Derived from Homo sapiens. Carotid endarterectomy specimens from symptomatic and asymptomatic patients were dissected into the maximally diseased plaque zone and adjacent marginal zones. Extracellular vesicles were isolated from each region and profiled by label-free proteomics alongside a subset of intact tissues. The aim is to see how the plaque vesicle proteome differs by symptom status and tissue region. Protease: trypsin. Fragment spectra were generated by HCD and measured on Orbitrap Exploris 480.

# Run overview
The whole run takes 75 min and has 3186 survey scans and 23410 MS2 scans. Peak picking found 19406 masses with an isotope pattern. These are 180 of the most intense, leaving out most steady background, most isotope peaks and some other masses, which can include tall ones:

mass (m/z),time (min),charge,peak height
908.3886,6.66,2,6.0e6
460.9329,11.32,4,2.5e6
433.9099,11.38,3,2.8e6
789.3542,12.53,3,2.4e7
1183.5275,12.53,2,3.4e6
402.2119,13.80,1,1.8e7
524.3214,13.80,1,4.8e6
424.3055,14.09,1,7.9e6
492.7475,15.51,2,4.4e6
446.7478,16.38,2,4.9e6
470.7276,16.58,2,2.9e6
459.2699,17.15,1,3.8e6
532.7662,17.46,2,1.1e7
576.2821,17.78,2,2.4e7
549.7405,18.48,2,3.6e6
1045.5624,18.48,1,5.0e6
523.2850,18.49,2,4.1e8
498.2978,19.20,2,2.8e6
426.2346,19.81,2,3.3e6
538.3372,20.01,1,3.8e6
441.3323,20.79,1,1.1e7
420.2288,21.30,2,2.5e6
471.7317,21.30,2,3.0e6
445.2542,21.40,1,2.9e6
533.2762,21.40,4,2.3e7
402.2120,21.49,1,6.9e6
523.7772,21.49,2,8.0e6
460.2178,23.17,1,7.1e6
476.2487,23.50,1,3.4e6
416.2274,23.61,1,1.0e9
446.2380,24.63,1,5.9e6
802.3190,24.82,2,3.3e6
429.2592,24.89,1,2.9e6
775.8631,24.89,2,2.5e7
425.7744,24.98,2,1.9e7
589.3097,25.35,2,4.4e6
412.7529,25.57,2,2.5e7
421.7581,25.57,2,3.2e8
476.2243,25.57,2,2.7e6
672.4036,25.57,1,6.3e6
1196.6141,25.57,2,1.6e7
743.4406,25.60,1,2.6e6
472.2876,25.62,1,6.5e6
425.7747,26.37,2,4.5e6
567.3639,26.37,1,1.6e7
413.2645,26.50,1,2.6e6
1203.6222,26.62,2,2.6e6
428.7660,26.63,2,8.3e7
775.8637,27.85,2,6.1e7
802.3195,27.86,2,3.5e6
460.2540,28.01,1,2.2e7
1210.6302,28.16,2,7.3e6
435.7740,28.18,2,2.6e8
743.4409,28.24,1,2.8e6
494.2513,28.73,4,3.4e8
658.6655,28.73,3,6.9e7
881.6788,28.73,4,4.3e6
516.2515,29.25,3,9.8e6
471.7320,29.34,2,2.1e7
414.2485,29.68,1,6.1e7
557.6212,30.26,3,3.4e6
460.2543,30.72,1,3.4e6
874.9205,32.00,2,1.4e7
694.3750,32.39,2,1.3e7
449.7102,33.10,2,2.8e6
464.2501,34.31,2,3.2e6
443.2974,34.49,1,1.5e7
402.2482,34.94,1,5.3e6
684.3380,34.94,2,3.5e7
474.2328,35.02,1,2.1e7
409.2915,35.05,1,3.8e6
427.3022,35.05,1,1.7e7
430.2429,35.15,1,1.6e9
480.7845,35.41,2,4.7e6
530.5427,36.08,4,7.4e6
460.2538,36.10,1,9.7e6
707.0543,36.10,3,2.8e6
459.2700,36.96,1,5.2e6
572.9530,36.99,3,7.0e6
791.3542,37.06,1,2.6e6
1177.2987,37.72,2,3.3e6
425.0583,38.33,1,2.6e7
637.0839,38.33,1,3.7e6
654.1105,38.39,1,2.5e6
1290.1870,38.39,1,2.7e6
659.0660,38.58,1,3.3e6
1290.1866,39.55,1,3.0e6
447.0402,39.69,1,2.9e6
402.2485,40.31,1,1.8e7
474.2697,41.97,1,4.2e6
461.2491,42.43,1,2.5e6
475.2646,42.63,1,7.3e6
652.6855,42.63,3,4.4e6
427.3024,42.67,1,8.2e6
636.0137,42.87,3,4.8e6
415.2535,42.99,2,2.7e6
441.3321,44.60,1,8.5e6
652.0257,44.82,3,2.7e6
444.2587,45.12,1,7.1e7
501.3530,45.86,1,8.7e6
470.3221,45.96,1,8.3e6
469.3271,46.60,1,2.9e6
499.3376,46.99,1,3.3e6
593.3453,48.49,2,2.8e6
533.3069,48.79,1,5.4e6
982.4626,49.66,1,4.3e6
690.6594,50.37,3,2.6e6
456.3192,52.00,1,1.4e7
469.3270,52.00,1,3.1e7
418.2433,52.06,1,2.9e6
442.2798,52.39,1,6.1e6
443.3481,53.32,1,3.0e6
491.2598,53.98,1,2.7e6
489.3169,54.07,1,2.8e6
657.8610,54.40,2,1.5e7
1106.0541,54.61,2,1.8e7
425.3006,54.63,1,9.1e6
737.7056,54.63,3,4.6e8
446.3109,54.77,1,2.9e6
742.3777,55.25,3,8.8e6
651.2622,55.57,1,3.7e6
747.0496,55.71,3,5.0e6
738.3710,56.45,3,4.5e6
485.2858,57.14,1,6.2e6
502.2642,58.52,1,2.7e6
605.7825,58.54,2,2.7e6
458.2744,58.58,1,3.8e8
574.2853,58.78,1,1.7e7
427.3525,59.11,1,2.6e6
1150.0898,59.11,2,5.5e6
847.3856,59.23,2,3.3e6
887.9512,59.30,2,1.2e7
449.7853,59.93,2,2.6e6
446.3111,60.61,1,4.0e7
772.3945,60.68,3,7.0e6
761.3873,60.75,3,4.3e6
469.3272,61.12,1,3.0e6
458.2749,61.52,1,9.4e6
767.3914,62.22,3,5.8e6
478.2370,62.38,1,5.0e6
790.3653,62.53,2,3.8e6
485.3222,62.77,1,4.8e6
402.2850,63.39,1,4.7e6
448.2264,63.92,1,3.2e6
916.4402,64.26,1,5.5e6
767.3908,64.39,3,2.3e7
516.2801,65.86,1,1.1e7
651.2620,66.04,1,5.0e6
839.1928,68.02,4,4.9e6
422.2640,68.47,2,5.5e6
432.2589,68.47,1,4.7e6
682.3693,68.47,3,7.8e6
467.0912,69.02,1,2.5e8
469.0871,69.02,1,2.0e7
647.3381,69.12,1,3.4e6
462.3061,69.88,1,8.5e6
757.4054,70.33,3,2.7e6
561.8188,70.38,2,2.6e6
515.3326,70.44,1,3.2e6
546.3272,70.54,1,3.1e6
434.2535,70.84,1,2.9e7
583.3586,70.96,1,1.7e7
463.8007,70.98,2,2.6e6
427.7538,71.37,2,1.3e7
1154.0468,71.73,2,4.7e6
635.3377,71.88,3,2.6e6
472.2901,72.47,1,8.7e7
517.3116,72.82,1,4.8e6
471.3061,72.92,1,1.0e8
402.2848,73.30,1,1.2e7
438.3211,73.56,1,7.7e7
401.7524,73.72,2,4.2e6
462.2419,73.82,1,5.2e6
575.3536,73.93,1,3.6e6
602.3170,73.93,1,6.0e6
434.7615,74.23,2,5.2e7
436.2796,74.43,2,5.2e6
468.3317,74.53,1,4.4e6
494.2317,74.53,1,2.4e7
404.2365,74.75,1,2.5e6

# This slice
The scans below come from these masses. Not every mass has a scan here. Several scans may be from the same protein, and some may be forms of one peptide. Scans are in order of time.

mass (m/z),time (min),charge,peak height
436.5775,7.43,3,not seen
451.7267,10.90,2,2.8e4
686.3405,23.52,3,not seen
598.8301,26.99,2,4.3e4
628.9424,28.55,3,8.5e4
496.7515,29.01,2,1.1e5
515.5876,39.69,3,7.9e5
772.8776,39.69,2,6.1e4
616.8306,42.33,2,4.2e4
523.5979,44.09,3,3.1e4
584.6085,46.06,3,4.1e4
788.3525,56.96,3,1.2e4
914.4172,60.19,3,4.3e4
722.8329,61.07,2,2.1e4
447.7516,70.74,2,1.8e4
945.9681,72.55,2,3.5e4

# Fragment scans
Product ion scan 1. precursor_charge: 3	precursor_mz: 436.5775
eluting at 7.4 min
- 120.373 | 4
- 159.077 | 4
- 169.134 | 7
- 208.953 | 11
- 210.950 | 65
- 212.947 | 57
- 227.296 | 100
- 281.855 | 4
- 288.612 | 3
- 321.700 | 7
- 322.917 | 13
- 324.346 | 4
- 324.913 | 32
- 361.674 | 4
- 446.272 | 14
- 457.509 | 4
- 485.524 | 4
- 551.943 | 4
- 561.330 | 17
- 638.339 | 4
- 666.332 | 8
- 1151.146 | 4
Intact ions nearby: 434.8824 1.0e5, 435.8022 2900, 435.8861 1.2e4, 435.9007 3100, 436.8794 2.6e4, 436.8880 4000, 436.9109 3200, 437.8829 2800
Proposed sequence: DASVRHPVTVAR
Assignment confidence: likely
From: Versican core protein (VCAN, P13611), if the peptide is right
Marked peaks: 159.077 [a(2)], 321.700 [y(6)(2+)], 446.272 [y(4)], 561.330 [y(10)(2+)], 638.339 [a(6)], 666.332 [b(6)]

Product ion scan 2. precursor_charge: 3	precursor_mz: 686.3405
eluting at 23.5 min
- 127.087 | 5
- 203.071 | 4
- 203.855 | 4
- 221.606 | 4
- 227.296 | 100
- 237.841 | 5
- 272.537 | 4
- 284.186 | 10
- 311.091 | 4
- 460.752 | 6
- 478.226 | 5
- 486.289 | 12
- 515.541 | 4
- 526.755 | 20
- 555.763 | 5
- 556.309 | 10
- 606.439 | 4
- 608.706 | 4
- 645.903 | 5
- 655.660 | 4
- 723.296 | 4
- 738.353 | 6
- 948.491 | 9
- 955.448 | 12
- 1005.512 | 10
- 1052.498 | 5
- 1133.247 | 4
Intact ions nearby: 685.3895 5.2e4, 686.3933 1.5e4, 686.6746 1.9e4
Proposed sequence: DGPRGPTGPIGPP(ox)GPAGQP(ox)GDK
Assignment confidence: unlikely
From: Collagen alpha-1(III) chain (COL3A1, P02461), if the peptide is right
Marked peaks: 478.226 [y(10)(2+)], 526.755 [y(11)(2+)], 738.353 [b(8)], 948.491 [b(10)], 955.448 [y(10)], 1005.512 [b(11)], 1052.498 [y(11)]

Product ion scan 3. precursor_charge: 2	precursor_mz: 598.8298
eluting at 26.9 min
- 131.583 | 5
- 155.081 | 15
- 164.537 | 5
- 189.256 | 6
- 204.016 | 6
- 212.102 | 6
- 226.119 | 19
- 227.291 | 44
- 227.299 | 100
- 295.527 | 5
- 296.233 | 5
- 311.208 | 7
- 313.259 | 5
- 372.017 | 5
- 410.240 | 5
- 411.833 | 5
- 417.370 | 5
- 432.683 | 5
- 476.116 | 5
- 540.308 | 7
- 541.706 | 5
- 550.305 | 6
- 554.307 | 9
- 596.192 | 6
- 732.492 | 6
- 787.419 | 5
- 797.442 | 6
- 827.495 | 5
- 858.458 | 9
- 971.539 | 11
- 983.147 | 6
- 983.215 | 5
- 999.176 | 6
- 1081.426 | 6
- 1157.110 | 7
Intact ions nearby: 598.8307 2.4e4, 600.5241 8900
Proposed sequence: GPAPRAPLDFR
Assignment confidence: unlikely
From: Voltage-gated hydrogen channel 1 (HVCN1, Q96D96), if the peptide is right
Marked peaks: 155.081 [b(2)], 226.119 [b(3)], 550.305 [b(6)], 858.458 [b(9)-NH3], 971.539 [y(8)]

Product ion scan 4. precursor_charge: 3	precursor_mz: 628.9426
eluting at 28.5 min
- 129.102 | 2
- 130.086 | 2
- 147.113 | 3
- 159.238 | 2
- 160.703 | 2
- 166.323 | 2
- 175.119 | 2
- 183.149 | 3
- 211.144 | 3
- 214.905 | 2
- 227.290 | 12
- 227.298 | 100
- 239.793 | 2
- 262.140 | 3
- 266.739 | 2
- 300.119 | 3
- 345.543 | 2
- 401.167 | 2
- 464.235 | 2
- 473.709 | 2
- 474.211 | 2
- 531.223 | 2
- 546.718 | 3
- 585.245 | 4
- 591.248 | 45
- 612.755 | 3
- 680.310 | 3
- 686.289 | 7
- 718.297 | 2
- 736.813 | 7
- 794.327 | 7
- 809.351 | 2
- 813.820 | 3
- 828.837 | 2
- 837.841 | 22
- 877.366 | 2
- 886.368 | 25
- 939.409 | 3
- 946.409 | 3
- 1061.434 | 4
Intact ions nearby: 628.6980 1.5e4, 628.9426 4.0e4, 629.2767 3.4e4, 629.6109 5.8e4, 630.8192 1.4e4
Proposed sequence: IPSDTFYDHEDTTTDK
Assignment confidence: confident
From: Dystroglycan 1 (DAG1, Q14118)
Marked peaks: 129.102 [y(1)-H2O], 130.086 [y(1)-NH3], 147.113 [y(1)], 183.149 [a(2)], 211.144 [b(2)], 262.140 [y(2)], 300.119 [int. PSD], 401.167 [int. PSDT], 464.235 [y(4)], 473.709 [y(8)(2+)], 474.211 [y(8)(2+)+i], 531.223 [y(9)(2+)], 591.248 [y(15)(3+)], 612.755 [y(10)(2+)], 680.310 [y(6)], 686.289 [y(11)(2+)], 736.813 [y(12)(2+)], 794.327 [y(13)(2+)], 809.351 [y(7)], 828.837 [y(14)-H2O(2+)], 837.841 [y(14)(2+)], 877.366 [y(15)-H2O(2+)], 886.368 [y(15)(2+)], 939.409 [b(8)], 946.409 [y(8)], 1061.434 [y(9)]

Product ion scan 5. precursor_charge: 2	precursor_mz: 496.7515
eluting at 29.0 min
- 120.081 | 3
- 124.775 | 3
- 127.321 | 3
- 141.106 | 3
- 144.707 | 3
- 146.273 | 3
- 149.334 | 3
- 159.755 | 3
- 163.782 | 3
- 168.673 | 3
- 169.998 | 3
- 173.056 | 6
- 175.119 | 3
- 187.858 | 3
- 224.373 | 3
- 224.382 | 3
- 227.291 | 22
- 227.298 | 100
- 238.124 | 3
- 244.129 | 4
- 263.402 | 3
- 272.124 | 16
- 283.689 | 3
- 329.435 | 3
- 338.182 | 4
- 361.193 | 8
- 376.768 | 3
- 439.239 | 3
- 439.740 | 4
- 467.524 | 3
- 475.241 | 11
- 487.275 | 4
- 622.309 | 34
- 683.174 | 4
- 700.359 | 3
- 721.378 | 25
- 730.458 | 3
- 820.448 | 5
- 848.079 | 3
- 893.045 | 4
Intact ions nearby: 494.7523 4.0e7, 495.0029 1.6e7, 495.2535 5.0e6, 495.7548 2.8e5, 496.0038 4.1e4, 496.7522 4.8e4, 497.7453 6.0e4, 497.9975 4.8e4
Proposed sequence: DGVVFHYR
Assignment confidence: confident
From: Versican core protein (VCAN, P13611)
Marked peaks: 120.081 [Imm-F], 173.056 [b(2)], 175.119 [y(1)], 244.129 [a(3)], 272.124 [b(3)], 338.182 [y(2)], 361.193 [y(5)(2+)], 439.239 [y(7)(2+)], 475.241 [y(3)], 622.309 [y(4)], 721.378 [y(5)], 820.448 [y(6)]

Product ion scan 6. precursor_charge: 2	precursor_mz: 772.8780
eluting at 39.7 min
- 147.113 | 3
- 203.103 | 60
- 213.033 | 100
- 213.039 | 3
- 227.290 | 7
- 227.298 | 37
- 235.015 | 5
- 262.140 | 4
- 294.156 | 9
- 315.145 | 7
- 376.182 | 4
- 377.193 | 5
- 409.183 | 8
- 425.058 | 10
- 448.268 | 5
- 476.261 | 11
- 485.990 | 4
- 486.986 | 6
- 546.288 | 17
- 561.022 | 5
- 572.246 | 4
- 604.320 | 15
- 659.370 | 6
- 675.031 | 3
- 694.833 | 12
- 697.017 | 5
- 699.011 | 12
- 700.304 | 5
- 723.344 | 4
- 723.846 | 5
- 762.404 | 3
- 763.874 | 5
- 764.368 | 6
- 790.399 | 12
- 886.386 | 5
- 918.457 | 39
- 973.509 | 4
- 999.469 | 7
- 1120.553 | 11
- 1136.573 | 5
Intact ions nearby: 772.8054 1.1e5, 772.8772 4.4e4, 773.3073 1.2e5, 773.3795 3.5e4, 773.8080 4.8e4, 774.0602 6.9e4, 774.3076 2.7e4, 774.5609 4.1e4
Proposed sequence: VGHDYQWIGLNDK
Assignment confidence: confident
From: Versican core protein (VCAN, P13611)
Marked peaks: 147.113 [y(1)], 262.140 [y(2)], 294.156 [b(3)], 376.182 [y(3)], 409.183 [b(4)], 546.288 [y(5)], 572.246 [b(5)], 659.370 [y(6)], 694.833 [y(11)(2+)], 700.304 [b(6)], 723.344 [y(12)(2+)], 723.846 [y(12)(2+)+i], 763.874 [precursor-H2O(2+)], 764.368 [precursor-NH3(2+)], 886.386 [b(7)], 973.509 [y(8)], 999.469 [b(8)], 1136.573 [y(9)]

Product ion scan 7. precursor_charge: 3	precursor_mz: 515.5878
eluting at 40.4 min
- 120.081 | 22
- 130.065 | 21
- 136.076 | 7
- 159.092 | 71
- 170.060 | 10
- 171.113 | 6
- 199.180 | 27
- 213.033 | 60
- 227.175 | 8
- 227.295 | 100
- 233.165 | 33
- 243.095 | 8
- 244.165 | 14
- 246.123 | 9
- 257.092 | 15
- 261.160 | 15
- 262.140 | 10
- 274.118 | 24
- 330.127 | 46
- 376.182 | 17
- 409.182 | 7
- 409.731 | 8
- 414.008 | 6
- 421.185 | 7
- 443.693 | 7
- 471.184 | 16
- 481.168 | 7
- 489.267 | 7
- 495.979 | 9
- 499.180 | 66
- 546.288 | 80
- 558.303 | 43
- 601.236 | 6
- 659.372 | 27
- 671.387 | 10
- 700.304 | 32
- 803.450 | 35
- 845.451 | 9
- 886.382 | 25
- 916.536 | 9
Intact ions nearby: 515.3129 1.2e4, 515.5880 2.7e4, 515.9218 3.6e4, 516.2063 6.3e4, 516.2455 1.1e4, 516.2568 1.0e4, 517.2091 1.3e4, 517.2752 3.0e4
Same neutral mass as scan 6, in a different charge state. Recurring here: that scan's b(4), b(6), b(7), y(2), y(3), y(5) and y(6).
Proposed sequence: VGHDYQWIGLNDK
Assignment confidence: confident
From: Versican core protein (VCAN, P13611)
Marked peaks: 136.076 [Imm-Y], 159.092 [Imm-W], 262.140 [y(2)], 376.182 [y(3)], 409.182 [b(4)], 443.693 [b(7)(2+)], 489.267 [y(4)], 546.288 [y(5)], 659.372 [y(6)], 700.304 [b(6)], 845.451 [y(7)], 886.382 [b(7)]

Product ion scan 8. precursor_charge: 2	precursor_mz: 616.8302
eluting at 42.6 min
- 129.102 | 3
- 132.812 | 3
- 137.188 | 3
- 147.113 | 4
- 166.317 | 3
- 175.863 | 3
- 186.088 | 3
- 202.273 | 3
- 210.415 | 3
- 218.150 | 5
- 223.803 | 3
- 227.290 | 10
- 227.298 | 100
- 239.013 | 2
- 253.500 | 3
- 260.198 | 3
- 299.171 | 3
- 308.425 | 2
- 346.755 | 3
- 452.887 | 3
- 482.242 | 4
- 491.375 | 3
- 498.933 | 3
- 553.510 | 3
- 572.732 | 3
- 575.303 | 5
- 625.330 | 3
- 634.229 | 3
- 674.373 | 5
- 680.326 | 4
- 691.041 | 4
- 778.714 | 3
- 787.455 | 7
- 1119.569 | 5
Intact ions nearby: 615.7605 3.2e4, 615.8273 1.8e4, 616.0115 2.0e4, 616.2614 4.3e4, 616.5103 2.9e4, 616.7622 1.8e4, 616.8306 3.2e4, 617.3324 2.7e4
Proposed sequence: LGQM(ox)LVEDIAK
Assignment confidence: confident
From: Glutathione hydrolase 5 proenzyme (GGT5, P36269)
Marked peaks: 129.102 [y(1)-H2O], 147.113 [y(1)], 218.150 [y(2)], 299.171 [b(3)], 575.303 [y(5)], 674.373 [y(6)], 787.455 [y(7)], 1119.569 [y(10)]

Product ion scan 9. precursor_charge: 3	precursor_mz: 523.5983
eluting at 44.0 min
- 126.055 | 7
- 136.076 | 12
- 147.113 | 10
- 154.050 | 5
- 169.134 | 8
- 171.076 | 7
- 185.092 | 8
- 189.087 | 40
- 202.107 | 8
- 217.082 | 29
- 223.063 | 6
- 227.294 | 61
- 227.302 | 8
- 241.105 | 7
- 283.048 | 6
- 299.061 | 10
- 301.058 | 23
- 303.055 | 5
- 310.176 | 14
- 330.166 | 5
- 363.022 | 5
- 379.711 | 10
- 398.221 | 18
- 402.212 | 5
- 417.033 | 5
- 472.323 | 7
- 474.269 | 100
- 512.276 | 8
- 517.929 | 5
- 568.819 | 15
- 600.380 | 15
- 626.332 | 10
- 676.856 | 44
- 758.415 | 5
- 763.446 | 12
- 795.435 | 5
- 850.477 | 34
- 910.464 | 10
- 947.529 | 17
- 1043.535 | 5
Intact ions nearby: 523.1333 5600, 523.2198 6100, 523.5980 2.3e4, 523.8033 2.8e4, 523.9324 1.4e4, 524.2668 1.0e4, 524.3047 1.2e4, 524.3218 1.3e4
Proposed sequence: SETDLLDIRSEYK
Assignment confidence: confident
From: Annexin A11 (ANXA11, P50995)
Marked peaks: 136.076 [Imm-Y], 147.113 [y(1)], 189.087 [a(2)], 217.082 [b(2)], 310.176 [y(2)], 330.166 [int. TDL], 398.221 [y(6)(2+)], 512.276 [y(8)(2+)], 568.819 [y(9)(2+)], 626.332 [y(10)(2+)], 676.856 [y(11)(2+)], 795.435 [y(6)], 910.464 [y(7)], 1043.535 [b(9)]

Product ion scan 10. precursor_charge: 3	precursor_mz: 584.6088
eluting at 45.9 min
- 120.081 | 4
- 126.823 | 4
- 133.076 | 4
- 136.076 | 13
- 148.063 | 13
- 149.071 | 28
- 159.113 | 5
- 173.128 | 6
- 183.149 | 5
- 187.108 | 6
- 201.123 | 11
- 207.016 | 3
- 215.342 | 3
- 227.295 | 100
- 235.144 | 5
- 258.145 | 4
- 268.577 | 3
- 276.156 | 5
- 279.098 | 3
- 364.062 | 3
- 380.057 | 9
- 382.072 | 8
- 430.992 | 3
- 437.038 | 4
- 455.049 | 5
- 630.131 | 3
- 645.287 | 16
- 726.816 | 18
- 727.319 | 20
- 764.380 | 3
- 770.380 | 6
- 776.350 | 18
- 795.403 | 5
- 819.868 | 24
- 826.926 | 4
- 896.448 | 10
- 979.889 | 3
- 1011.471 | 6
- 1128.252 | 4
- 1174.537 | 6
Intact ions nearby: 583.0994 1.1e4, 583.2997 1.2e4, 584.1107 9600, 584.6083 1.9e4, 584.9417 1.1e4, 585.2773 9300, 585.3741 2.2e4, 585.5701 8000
Proposed sequence: ISVYDYDTFTRDEK
Assignment confidence: confident
From: Myoferlin (MYOF, Q9NZM1)
Marked peaks: 120.081 [Imm-F], 136.076 [Imm-Y], 173.128 [a(2)], 201.123 [b(2)], 258.145 [y(2)-H2O], 276.156 [y(2)], 645.287 [y(10)(2+)], 726.816 [y(11)(2+)], 727.319 [y(11)(2+)+i], 776.350 [y(12)(2+)], 795.403 [y(6)], 819.868 [y(13)(2+)], 896.448 [y(7)], 1011.471 [y(8)], 1174.537 [y(9)]

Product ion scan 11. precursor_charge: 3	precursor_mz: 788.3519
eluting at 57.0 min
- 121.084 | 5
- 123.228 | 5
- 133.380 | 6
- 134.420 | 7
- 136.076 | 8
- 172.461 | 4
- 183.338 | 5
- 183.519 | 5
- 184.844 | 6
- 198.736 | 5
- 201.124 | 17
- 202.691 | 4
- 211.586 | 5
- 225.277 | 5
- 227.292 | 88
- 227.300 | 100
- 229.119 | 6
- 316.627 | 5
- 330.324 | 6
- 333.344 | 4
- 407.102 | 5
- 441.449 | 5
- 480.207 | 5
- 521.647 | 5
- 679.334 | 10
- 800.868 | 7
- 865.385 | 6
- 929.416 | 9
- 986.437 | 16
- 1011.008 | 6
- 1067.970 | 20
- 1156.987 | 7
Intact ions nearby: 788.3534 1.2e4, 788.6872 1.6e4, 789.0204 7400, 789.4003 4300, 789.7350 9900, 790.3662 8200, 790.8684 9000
Proposed sequence: DIYNQEEDLRFDSDVGEYR
Assignment confidence: probable
From: HLA class II histocompatibility antigen, DR beta 5 chain (HLA-DRB5, Q30154)
Marked peaks: 136.076 [Imm-Y], 201.124 [a(2)], 229.119 [b(2)], 800.868 [y(13)(2+)], 865.385 [y(14)(2+)], 929.416 [y(15)(2+)], 986.437 [y(16)(2+)], 1067.970 [y(17)(2+)]

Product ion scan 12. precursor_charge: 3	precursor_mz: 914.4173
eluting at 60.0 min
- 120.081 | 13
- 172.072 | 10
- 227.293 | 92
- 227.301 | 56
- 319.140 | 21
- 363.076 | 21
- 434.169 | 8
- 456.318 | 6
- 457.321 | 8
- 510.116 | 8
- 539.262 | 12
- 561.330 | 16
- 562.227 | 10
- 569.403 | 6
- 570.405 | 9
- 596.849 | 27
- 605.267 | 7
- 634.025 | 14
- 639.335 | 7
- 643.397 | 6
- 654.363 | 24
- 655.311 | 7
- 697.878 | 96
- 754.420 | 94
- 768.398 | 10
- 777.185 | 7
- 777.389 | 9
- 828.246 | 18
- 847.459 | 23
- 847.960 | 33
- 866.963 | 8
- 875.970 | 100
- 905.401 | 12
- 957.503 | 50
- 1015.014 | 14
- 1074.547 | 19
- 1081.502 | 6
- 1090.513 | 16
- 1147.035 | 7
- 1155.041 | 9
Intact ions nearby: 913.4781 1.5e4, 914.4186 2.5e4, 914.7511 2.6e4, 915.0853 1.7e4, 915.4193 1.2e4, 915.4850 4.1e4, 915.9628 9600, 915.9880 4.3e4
Proposed sequence: NGFDQC(triox)DYGWLSDASVRHPVTVAR
Assignment confidence: probable
From: Versican core protein (VCAN, P13611)
Marked peaks: 120.081 [Imm-F], 172.072 [b(2)], 319.140 [b(3)], 434.169 [b(4)], 510.116 [int. DQC(triox)D], 561.330 [y(10)(2+)], 562.227 [b(5)], 596.849 [y(11)(2+)], 654.363 [y(12)(2+)], 697.878 [y(13)(2+)], 754.420 [y(14)(2+)], 828.246 [b(7)], 847.459 [y(15)(2+)], 847.960 [y(15)(2+)+i], 866.963 [y(16)-H2O(2+)], 875.970 [y(16)(2+)], 957.503 [y(17)(2+)], 1015.014 [y(18)(2+)], 1081.502 [y(19)-H2O(2+)], 1090.513 [y(19)(2+)]

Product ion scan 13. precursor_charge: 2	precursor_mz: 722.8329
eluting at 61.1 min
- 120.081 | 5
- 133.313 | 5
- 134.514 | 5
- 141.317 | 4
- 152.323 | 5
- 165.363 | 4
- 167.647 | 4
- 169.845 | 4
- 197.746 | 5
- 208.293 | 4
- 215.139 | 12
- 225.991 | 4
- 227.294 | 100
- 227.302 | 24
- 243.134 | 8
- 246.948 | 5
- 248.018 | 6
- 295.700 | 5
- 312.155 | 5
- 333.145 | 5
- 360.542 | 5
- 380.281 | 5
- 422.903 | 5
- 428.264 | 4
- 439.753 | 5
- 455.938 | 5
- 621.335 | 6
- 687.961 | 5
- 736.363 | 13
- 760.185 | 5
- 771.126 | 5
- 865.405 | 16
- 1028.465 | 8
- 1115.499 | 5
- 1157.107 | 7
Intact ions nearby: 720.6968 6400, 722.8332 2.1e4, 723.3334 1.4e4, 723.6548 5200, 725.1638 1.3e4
Proposed sequence: ELSSYEDFLDAR
Assignment confidence: confident
From: Leucyl-cystinyl aminopeptidase (LNPEP, Q9UIQ6)
Marked peaks: 120.081 [Imm-F], 215.139 [a(2)], 243.134 [b(2)], 312.155 [b(3)-H2O], 621.335 [y(5)], 736.363 [y(6)], 865.405 [y(7)], 1028.465 [y(8)], 1115.499 [y(9)]

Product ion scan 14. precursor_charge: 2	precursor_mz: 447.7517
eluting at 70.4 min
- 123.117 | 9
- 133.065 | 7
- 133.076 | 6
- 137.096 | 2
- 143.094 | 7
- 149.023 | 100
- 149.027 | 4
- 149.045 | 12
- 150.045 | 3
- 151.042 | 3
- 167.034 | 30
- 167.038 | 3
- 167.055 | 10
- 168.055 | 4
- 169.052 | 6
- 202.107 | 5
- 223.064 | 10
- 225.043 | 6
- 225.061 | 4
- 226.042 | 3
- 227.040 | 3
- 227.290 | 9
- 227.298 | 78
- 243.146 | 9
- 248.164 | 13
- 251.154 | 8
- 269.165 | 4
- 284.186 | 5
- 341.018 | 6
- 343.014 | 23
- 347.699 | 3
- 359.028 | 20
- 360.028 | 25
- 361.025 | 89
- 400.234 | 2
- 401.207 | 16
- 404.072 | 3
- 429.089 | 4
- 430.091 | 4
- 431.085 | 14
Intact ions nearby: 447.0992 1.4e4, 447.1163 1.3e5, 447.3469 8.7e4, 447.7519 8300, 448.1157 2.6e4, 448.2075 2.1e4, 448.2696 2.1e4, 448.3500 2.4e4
Proposed sequence: unknown

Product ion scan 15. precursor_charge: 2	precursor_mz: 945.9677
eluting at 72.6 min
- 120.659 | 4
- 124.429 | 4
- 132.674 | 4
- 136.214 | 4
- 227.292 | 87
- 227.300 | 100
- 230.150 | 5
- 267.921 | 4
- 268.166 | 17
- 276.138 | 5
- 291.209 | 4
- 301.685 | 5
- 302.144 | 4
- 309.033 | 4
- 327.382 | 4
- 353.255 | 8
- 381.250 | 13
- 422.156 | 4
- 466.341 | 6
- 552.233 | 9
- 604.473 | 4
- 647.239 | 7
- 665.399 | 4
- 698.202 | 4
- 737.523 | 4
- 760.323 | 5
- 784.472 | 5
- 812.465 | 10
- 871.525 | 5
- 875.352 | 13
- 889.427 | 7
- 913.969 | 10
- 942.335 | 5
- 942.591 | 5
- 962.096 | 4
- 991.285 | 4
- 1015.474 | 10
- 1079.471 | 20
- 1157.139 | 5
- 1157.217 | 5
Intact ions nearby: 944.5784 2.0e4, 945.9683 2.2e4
Proposed sequence: LPGLLGNFPGPFEEEM(ox)K
Assignment confidence: probable
From: Acid ceramidase (ASAH1, Q13510)
Marked peaks: 230.150 [y(2)-CH4SO], 268.166 [b(3)], 276.138 [y(2)-H2O], 353.255 [a(4)], 381.250 [b(4)], 552.233 [y(4)], 665.399 [b(7)], 784.472 [a(8)], 812.465 [b(8)], 889.427 [y(16)(2+)], 913.969 [precursor-CH4SO(2+)], 1015.474 [y(9)-CH4SO], 1079.471 [y(9)]

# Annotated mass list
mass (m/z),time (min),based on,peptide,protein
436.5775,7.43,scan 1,DASVRHPVTVAR (uncertain),"VCAN, if the peptide is right"
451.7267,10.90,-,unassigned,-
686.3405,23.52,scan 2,DGPRGPTGPIGPP(ox)GPAGQP(ox)GDK (only a guess),"COL3A1, if the peptide is right"
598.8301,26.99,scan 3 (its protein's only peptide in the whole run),GPAPRAPLDFR (only a guess),"HVCN1, if the peptide is right (rests on one peptide)"
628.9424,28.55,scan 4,IPSDTFYDHEDTTTDK,DAG1
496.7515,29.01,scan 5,DGVVFHYR,VCAN
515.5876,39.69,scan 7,VGHDYQWIGLNDK,VCAN
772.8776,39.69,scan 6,VGHDYQWIGLNDK,VCAN
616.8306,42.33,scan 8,LGQM(ox)LVEDIAK,GGT5
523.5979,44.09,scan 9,SETDLLDIRSEYK,ANXA11
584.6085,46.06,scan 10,ISVYDYDTFTRDEK,MYOF
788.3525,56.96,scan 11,DIYNQEEDLRFDSDVGEYR,HLA-DRB5
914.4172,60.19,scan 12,NGFDQC(triox)DYGWLSDASVRHPVTVAR,VCAN
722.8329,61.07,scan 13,ELSSYEDFLDAR,LNPEP
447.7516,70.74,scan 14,unassigned,-
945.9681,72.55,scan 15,LPGLLGNFPGPFEEEM(ox)K,ASAH1

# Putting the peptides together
- Scans 5, 6, 7 and 12: 3 peptides of Versican core protein (VCAN, P13611). These scans cover residues 148-155, 289-312 and 3219-3231 of its 3396 residues. Scan 1 may belong here too.